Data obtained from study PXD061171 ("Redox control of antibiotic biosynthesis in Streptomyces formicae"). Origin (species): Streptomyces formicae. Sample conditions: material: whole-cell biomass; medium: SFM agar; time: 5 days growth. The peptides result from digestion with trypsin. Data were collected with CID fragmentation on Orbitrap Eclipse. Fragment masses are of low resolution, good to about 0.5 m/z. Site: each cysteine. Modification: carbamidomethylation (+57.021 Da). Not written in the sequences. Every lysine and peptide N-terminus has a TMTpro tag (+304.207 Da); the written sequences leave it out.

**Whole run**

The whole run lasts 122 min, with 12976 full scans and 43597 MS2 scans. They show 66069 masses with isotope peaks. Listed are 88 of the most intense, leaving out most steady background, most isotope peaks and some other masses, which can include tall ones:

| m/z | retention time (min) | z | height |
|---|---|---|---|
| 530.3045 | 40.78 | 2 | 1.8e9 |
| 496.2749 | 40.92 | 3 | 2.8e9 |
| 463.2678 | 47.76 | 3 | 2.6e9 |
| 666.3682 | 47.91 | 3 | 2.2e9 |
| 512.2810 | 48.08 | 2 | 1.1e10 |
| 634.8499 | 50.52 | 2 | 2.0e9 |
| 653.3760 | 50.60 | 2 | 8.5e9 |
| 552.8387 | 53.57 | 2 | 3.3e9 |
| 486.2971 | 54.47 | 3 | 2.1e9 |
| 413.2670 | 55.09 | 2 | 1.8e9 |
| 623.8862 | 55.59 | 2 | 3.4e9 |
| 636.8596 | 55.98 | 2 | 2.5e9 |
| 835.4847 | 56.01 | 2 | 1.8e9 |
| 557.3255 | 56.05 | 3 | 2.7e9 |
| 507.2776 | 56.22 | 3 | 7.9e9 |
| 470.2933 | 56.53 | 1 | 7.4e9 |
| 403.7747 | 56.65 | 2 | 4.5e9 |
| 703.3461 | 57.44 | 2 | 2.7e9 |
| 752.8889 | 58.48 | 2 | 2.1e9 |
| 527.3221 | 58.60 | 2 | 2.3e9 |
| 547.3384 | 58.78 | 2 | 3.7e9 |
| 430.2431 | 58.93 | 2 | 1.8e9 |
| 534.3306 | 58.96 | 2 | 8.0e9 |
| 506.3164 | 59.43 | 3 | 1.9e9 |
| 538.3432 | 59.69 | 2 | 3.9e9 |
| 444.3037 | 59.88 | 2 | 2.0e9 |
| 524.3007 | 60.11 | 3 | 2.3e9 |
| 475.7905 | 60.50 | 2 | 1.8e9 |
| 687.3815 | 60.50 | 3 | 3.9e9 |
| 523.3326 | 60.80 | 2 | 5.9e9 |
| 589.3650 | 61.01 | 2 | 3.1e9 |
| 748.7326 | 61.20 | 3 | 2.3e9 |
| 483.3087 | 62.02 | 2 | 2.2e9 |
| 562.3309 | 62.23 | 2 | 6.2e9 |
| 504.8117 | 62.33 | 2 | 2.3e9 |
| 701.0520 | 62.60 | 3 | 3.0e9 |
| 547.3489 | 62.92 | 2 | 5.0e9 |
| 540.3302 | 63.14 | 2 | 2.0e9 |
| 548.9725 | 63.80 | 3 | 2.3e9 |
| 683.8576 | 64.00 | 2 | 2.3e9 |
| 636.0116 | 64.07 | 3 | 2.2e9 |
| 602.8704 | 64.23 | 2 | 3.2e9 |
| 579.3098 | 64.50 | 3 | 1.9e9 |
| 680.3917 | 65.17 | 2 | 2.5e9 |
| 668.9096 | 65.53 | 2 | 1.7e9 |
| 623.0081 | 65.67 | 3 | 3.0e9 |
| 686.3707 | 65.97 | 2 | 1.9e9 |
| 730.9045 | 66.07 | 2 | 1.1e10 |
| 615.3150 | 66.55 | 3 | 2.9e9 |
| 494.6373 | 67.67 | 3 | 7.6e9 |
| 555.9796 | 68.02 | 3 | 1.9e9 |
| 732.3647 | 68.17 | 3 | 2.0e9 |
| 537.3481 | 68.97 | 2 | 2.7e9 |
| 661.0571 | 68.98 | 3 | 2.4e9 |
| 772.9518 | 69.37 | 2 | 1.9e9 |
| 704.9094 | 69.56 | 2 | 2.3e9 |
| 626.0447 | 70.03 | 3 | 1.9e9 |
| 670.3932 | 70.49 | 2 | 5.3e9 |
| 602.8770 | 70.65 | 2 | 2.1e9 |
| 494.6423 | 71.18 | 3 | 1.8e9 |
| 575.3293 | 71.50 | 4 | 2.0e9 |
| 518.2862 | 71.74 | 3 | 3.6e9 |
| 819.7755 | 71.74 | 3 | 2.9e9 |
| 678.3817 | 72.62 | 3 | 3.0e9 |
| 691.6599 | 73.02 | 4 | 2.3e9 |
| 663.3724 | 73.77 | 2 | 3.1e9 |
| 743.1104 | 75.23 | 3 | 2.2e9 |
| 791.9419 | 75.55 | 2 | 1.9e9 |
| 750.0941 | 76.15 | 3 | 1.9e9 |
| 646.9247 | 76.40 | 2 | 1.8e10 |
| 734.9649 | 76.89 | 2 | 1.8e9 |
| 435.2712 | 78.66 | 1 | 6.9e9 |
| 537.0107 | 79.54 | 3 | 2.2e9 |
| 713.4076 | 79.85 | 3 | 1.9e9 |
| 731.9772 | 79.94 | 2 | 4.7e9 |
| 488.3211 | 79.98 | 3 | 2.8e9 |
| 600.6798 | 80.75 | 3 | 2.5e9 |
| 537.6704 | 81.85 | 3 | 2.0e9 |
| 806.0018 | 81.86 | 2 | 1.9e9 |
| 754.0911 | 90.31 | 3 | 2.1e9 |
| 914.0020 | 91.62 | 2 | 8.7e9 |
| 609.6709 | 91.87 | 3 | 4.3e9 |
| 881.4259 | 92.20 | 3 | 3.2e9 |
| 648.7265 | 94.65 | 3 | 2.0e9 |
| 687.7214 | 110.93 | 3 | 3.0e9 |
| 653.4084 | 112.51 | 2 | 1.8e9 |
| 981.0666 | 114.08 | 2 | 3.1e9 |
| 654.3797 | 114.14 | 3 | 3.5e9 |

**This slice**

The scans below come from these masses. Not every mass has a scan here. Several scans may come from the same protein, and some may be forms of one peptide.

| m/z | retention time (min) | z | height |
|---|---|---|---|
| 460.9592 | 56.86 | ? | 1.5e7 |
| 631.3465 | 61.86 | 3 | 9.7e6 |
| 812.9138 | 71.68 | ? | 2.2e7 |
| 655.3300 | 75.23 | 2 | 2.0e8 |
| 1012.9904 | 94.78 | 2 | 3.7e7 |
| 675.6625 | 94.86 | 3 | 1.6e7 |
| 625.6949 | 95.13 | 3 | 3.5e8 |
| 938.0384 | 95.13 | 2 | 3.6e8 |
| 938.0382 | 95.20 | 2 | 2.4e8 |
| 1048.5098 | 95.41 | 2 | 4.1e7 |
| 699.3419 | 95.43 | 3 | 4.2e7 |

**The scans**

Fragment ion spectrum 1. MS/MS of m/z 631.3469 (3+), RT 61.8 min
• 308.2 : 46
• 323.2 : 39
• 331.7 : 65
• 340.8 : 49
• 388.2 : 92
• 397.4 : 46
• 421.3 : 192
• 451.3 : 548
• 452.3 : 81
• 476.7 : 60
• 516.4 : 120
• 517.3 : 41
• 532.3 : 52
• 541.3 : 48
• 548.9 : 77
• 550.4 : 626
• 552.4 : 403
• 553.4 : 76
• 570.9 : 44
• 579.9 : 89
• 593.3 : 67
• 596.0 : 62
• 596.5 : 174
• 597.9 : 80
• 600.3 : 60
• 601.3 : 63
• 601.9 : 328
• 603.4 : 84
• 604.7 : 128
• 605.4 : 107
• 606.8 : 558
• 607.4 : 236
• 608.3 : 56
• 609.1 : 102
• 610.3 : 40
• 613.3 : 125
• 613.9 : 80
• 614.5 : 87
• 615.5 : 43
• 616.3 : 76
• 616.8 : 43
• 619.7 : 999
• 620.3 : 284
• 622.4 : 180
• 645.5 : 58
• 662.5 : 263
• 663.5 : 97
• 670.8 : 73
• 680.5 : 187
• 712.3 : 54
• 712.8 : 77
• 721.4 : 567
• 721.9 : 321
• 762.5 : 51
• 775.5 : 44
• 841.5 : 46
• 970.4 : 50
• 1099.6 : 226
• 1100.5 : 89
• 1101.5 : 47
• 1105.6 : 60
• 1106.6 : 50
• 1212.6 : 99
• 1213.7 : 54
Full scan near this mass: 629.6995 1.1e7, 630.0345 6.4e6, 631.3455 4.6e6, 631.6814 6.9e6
Best match: STGFGSEELQTK, 99%
Fragment annotation:
451.3,y1
552.4,y2
680.5,y3
340.8,y3 2+
397.4,y4 2+
841.5,b6
421.3,b6 2+
970.4,b7
1099.6,b8
1212.6,b9
606.8,b9 2+
721.4,b11 2+
662.5,y3-H2O
775.5,y4-H2O
532.3,b3-H2O
476.7,b7-H2O 2+
541.3,b8-H2O 2+
550.4,b8 2+ or b3
452.3,y1 isotope
553.4,y2 isotope
663.5,y3-H2O isotope
1100.5,b8 isotope
1213.7,b9 isotope

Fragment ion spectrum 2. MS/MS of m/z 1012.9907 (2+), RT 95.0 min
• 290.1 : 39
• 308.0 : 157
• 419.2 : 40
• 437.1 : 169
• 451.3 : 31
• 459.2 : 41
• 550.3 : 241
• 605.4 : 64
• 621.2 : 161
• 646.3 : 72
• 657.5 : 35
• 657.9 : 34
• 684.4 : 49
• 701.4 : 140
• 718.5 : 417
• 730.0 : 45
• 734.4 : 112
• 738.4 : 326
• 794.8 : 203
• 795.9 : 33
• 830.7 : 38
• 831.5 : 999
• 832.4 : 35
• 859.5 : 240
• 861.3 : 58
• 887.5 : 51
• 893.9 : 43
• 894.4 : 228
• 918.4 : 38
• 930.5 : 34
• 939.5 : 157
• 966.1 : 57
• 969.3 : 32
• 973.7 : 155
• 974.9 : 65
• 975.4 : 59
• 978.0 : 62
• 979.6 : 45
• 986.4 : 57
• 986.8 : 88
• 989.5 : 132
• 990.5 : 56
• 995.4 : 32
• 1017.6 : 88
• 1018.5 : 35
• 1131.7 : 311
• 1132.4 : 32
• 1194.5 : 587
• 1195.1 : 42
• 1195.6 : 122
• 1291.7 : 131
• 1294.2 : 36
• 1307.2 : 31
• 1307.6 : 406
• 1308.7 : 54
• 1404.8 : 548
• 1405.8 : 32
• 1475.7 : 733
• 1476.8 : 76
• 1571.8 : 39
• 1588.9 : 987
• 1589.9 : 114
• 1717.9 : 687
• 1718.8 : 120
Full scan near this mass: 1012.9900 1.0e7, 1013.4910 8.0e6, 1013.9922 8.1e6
Best match: GDQILWNCLALECE, 99%
Fragment annotation:
308.0,y2
437.1,y3
550.3,y4
621.2,y5
734.4,y6
894.4,y7
1194.5,y9
1307.6,y10
605.4,b3
718.5,b4
831.5,b5
1017.6,b6
1131.7,b7
1291.7,b8
1404.8,b9
1475.7,b10
1588.9,b11
1717.9,b12
290.1,y2-H2O
419.2,y3-H2O
459.2,b2-H2O
701.4,b4-NH3
1571.8,b11-NH3
989.5,a6
832.4,b5 isotope
1018.5,b6 isotope
1308.7,y10 isotope
1405.8,b9 isotope
1476.8,b10 isotope
1589.9,b11 isotope
1718.8,b12 isotope

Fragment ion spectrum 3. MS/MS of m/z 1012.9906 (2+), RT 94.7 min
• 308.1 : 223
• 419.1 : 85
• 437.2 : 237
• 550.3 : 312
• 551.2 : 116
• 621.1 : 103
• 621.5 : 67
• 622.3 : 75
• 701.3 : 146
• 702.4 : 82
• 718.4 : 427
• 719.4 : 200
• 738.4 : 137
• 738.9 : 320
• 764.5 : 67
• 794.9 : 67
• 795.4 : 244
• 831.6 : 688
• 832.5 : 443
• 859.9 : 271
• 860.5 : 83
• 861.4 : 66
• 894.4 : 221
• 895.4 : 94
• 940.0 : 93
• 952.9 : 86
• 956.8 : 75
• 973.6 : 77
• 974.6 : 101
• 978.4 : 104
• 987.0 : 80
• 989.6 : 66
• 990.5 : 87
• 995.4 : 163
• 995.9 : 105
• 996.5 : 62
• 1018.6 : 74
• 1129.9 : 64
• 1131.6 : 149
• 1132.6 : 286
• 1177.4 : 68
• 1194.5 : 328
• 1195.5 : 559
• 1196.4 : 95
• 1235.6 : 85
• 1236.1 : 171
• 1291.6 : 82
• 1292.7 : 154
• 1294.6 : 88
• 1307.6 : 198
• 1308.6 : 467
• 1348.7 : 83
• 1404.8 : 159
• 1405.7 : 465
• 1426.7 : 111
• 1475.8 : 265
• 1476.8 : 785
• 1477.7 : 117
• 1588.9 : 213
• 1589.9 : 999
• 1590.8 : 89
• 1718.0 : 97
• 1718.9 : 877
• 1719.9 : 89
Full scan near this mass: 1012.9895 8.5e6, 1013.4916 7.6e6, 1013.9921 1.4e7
The same precursor as scan 2 and at about the same time. Shared peaks include scan 2's b12, y2, y3, y4, y5, y7, y9 and y10.
Best match: GDQILWNCLALECE, 99%
Fragment annotation:
308.1,y2
437.2,y3
550.3,y4
621.1,y5
894.4,y7
1194.5,y9
1307.6,y10
718.4,b4
831.6,b5
1131.6,b7
1291.6,b8
1404.8,b9
1475.8,b10
1588.9,b11
1718.0,b12
419.1,y3-H2O
1177.4,y9-NH3
701.3,b4-NH3
989.6,a6
551.2,y4 isotope
702.4,b4-NH3 isotope
719.4,b4 isotope
832.5,b5 isotope
895.4,y7 isotope

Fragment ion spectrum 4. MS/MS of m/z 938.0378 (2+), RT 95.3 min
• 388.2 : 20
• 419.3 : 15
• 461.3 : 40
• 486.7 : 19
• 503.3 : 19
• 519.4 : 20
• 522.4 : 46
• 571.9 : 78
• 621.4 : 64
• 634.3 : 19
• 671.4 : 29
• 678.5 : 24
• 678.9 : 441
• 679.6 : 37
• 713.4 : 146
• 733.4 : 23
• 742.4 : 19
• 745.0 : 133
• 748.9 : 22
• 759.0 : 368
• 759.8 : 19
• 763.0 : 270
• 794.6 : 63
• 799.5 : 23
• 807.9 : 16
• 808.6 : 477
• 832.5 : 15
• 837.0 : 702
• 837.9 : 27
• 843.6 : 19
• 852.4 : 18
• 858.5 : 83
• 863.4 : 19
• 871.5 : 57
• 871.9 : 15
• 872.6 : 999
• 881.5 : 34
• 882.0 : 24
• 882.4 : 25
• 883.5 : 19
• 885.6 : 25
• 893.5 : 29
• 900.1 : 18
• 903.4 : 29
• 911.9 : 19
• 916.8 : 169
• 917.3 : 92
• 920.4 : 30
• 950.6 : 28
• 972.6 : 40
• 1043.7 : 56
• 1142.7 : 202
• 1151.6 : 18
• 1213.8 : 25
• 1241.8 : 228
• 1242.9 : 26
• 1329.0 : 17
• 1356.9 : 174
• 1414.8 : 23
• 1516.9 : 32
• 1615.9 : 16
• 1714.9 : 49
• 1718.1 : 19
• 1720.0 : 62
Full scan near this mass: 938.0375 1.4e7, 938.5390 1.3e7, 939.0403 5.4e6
Best match: RPISITAVVDCVGAL, 99%
Fragment annotation:
519.4,y5
733.4,y7
903.4,y9
1414.8,y14
461.3,b1
671.4,b3
871.5,b5
972.6,b6
1043.7,b7
522.4,b7 2+
1142.7,b8
571.9,b8 2+
1241.8,b9
621.4,b9 2+
1356.9,b10
678.9,b10 2+
1516.9,b11
759.0,b11 2+
1615.9,b12
808.6,b12 2+
837.0,b13 2+
872.6,b14 2+
885.6,y9-H2O
1213.8,a9
1242.9,b9 isotope

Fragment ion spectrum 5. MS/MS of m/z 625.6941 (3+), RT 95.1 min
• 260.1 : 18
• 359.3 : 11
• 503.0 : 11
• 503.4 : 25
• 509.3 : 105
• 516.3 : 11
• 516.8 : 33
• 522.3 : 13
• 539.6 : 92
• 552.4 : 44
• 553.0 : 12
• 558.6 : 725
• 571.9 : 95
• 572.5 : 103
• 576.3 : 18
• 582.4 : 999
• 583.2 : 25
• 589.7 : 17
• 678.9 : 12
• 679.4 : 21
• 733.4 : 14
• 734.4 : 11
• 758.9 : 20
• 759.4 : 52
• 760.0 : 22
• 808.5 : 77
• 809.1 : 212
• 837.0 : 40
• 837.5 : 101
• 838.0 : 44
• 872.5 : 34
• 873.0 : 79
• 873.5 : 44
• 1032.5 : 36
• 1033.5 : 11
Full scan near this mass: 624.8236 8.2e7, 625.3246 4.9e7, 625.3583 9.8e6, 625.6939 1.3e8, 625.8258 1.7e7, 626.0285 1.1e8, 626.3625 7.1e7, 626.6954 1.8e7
Same neutral mass as scan 4, in a different charge state and at about the same time. The peaks in common include that scan's b8 2+, b11 2+, b13 2+ and b14 2+.
Best match: RPISITAVVDCVGAL, 99%
Fragment annotation:
558.6,b2
571.9,b8 2+
679.4,b10 2+
759.4,b11 2+
837.0,b13 2+
873.0,b14 2+

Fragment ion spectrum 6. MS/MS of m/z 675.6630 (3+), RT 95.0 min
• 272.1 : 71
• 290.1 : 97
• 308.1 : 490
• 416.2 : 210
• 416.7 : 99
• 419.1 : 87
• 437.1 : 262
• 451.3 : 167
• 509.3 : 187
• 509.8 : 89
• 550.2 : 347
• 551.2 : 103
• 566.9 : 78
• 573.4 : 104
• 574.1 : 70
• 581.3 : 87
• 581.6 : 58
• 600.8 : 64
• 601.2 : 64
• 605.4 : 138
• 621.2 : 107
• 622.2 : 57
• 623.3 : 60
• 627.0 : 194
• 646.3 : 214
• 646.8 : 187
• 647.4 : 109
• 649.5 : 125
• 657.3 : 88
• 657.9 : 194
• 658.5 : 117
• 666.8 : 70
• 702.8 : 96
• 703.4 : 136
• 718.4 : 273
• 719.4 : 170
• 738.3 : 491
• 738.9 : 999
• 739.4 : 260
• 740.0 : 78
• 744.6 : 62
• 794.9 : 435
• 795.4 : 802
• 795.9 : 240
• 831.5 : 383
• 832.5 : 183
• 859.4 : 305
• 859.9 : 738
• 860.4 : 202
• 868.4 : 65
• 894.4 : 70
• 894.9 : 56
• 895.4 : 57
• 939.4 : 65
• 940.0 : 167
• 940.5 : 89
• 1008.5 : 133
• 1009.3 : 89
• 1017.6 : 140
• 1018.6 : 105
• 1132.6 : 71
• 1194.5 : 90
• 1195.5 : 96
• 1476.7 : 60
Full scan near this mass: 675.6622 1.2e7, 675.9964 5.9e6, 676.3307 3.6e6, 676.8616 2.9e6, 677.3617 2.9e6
Same neutral mass as scan 2, at another charge and at about the same time. The peaks in common include that scan's b5, b6, y2, y3, y4, y5, y7 and y9.
Best match: GDQILWNCLALECE, 99%
Fragment annotation:
308.1,y2
437.1,y3
550.2,y4
621.2,y5
894.4,y7
1008.5,y8
1194.5,y9
605.4,b3
718.4,b4
831.5,b5
1017.6,b6
509.3,b6 2+
646.3,b8 2+
702.8,b9 2+
738.3,b10 2+
795.4,b11 2+
859.9,b12 2+
939.4,b13 2+
290.1,y2-H2O
419.1,y3-H2O
551.2,y4 isotope
622.2,y5 isotope
832.5,b5 isotope
1009.3,y8 isotope
1018.6,b6 isotope

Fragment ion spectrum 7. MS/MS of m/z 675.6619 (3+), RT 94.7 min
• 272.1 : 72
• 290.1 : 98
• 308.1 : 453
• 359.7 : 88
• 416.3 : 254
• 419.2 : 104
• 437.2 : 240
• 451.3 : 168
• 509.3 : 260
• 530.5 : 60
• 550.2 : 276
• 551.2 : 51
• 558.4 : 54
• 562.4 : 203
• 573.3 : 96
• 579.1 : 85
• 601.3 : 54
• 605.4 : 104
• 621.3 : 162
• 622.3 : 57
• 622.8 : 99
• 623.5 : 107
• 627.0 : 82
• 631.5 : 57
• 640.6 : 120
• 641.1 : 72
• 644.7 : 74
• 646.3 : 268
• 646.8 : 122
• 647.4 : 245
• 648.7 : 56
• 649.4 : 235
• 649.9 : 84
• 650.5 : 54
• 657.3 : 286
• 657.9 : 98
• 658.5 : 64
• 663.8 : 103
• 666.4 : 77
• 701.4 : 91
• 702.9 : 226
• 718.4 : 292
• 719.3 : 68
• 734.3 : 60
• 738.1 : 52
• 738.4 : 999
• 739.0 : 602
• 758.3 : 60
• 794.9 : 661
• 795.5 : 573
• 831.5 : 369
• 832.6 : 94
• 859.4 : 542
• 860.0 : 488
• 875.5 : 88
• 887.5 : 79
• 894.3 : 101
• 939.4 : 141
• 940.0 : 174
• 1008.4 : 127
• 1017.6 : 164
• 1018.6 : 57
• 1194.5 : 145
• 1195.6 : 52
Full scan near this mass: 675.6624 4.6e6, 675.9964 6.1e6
Same neutral mass as scan 3, in a different charge state and at about the same time. The peaks in common include scan 3's b4, b5, y2, y3, y4, y5, y7 and y9.
Best match: GDQILWNCLALECE, 99%
Fragment annotation:
308.1,y2
437.2,y3
550.2,y4
621.3,y5
734.3,y6
894.3,y7
1008.4,y8
1194.5,y9
605.4,b3
718.4,b4
831.5,b5
416.3,b5 2+
1017.6,b6
509.3,b6 2+
646.3,b8 2+
702.9,b9 2+
738.4,b10 2+
794.9,b11 2+
859.4,b12 2+
939.4,b13 2+
290.1,y2-H2O
419.2,y3-H2O
701.4,b4-NH3
551.2,y4 isotope
622.3,y5 isotope
719.3,b4 isotope
832.6,b5 isotope
1018.6,b6 isotope
1195.6,y9 isotope

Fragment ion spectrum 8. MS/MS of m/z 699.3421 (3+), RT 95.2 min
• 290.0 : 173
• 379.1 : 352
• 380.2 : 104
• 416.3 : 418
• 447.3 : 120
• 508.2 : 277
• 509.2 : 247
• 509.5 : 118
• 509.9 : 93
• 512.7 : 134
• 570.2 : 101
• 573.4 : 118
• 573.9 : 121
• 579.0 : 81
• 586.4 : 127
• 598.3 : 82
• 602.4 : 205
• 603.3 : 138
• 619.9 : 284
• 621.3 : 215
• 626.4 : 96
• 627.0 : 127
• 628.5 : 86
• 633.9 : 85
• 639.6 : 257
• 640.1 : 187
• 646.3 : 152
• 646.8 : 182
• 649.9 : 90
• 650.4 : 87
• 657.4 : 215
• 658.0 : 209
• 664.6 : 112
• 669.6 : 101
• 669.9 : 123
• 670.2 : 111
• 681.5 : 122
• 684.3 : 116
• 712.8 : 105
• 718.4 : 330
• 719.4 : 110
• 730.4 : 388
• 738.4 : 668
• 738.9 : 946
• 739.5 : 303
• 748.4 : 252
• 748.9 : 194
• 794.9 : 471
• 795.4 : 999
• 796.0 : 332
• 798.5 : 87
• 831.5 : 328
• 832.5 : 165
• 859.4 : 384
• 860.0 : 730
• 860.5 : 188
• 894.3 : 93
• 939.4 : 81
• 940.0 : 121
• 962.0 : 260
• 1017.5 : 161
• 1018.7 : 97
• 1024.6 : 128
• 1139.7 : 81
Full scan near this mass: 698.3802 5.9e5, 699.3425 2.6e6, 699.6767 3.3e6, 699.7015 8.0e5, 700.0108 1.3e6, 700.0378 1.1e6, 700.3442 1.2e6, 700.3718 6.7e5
Compared with scan 6, this peptide measures about 71.04 Da heavier. Shared peaks include scan 6's b4, b5, b6, b8 2+, b10 2+, b11 2+, b12 2+ and b13 2+. Shifted by that mass: scan 6's y2 to 379.1 (y3 here), y3 to 508.2 (y4 here), y4 to 621.3 (y5 here).
Best match: GDQILWNCLALECEA, 90%
Fragment annotation:
379.1,y3
508.2,y4
621.3,y5
718.4,b4
831.5,b5
1017.5,b6
646.3,b8 2+
738.4,b10 2+
794.9,b11 2+
859.4,b12 2+
939.4,b13 2+
380.2,y3 isotope
719.4,b4 isotope
832.5,b5 isotope
1018.7,b6 isotope

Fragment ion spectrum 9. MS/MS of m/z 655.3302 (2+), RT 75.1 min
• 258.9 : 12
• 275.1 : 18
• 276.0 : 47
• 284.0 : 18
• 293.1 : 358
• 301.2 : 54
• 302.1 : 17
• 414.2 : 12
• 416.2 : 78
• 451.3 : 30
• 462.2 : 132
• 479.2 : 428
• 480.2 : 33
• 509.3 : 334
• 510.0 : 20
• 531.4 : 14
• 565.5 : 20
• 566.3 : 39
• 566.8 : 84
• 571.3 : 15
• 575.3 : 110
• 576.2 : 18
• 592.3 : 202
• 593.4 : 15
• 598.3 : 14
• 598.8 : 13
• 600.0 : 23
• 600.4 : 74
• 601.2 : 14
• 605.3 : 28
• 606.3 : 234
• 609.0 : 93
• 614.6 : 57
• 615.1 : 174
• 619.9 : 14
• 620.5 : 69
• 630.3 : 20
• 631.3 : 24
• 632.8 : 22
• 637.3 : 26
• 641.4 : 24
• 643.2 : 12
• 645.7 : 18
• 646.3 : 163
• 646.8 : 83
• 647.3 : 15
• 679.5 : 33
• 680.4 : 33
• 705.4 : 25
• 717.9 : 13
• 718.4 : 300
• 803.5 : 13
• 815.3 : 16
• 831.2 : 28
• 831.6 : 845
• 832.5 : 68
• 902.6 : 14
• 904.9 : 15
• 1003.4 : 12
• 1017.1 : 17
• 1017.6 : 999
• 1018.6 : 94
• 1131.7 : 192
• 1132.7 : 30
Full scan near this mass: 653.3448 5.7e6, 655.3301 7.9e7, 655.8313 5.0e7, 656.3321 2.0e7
Against scan 7, the neutral mass is about 715.32 Da lighter. The peaks in common include scan 7's b3, b4, b5 and b6. Shifted by that mass: that scan's y8 to 293.1 (y2 here), y9 to 479.2 (y3 here).
Best match: GDQILWNC, 99%
Fragment annotation:
293.1,y2
479.2,y3
592.3,y4
705.4,y5
605.3,b3
718.4,b4
831.6,b5
1017.6,b6
1131.7,b7
276.0,y2-NH3
462.2,y3-NH3
575.3,y4-NH3
646.3,parent-H2O 2+
480.2,y3 isotope
576.2,y4-NH3 isotope
593.4,y4 isotope
832.5,b5 isotope
1018.6,b6 isotope
1132.7,b7 isotope

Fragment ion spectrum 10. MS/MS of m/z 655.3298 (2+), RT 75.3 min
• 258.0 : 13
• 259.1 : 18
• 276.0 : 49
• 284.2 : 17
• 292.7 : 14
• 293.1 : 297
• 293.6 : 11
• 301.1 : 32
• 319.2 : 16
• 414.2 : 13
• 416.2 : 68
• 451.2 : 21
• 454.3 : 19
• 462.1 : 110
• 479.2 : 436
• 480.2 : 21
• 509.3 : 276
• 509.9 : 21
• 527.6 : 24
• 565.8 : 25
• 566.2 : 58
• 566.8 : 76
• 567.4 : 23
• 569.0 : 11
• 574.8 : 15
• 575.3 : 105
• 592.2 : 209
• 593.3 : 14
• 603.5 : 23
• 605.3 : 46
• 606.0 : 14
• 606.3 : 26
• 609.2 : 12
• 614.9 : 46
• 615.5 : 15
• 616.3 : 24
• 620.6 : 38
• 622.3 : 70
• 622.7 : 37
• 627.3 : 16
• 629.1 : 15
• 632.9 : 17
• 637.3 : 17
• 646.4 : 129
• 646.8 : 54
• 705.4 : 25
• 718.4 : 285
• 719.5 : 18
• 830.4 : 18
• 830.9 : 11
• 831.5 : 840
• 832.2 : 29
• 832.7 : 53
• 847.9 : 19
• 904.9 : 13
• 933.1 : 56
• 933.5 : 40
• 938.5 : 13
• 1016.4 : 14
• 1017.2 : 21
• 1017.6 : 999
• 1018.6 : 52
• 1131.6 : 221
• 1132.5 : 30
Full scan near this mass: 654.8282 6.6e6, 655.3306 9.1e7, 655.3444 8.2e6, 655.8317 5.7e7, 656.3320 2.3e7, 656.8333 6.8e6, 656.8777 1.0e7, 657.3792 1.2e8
Same precursor as scan 9 and at about the same time. The peaks in common include that scan's b4, b5, b6, b7, y2, y3, y4 and y5.
Best match: GDQILWNC, 99%
Fragment annotation:
293.1,y2
479.2,y3
592.2,y4
705.4,y5
605.3,b3
718.4,b4
831.5,b5
1017.6,b6
1131.6,b7
276.0,y2-NH3
462.1,y3-NH3
575.3,y4-NH3
646.4,parent-H2O 2+
480.2,y3 isotope
593.3,y4 isotope
719.5,b4 isotope
1018.6,b6 isotope
1132.5,b7 isotope

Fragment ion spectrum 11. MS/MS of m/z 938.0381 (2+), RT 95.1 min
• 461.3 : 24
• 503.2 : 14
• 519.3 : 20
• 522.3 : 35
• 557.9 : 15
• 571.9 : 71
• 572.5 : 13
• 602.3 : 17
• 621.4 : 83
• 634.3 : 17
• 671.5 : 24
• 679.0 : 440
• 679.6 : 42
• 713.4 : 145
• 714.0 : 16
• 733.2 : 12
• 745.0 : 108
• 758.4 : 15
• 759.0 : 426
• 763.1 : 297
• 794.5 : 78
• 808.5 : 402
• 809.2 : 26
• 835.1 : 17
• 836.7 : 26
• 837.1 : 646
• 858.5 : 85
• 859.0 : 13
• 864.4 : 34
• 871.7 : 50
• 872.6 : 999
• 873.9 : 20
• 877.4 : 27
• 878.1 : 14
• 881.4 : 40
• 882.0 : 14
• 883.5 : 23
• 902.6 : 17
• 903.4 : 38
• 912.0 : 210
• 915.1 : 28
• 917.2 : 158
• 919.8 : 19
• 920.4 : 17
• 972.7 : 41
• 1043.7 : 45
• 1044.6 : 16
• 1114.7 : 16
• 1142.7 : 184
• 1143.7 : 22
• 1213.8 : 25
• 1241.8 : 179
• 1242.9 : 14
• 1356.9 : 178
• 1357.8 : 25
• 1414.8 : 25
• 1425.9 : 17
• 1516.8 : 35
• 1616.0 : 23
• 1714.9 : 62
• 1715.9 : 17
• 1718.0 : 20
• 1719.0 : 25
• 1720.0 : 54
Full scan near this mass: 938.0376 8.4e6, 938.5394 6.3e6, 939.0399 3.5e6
Same precursor as scan 4 and at about the same time. Shared peaks include that scan's b11 2+, b12, b12 2+, b13 2+, b14 2+, y5, y9 and y14.
Best match: RPISITAVVDCVGAL, 99%
Fragment annotation:
519.3,y5
634.3,y6
903.4,y9
1414.8,y14
461.3,b1
671.5,b3
871.7,b5
972.7,b6
1043.7,b7
522.3,b7 2+
1142.7,b8
571.9,b8 2+
1241.8,b9
621.4,b9 2+
1356.9,b10
679.0,b10 2+
1516.8,b11
759.0,b11 2+
1616.0,b12
808.5,b12 2+
837.1,b13 2+
872.6,b14 2+
1213.8,a9
1044.6,b7 isotope
1143.7,b8 isotope
1242.9,b9 isotope
1357.8,b10 isotope

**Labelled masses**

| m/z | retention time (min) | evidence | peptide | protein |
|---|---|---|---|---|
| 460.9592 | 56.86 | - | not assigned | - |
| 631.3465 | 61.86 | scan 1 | STGFGSEELQTK | Uncharacterized protein (A0A291QIL1) |
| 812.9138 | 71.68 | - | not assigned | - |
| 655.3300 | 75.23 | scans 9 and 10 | GDQILWNC | Uncharacterized protein (A0A291QIL1) |
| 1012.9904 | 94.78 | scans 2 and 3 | GDQILWNCLALECE | Uncharacterized protein (A0A291QIL1) |
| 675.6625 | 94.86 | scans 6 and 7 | GDQILWNCLALECE | Uncharacterized protein (A0A291QIL1) |
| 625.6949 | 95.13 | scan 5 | RPISITAVVDCVGAL | Uncharacterized protein (A0A291QIL1) |
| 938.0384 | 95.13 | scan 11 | RPISITAVVDCVGAL | Uncharacterized protein (A0A291QIL1) |
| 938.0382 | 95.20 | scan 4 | RPISITAVVDCVGAL | Uncharacterized protein (A0A291QIL1) |
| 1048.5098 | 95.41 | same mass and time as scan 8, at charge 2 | GDQILWNCLALECEA | Uncharacterized protein (A0A291QIL1) |
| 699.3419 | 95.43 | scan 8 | GDQILWNCLALECEA | Uncharacterized protein (A0A291QIL1) |

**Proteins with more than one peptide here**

- Scans 1, 2, 3, 4, 5, 6, 7, 8, 9, 10 and 11: 5 peptides of Uncharacterized protein (KY5_6404c, A0A291QIL1). These scans cover residues 13-27, 47-58 and 62-76 of its 142 residues.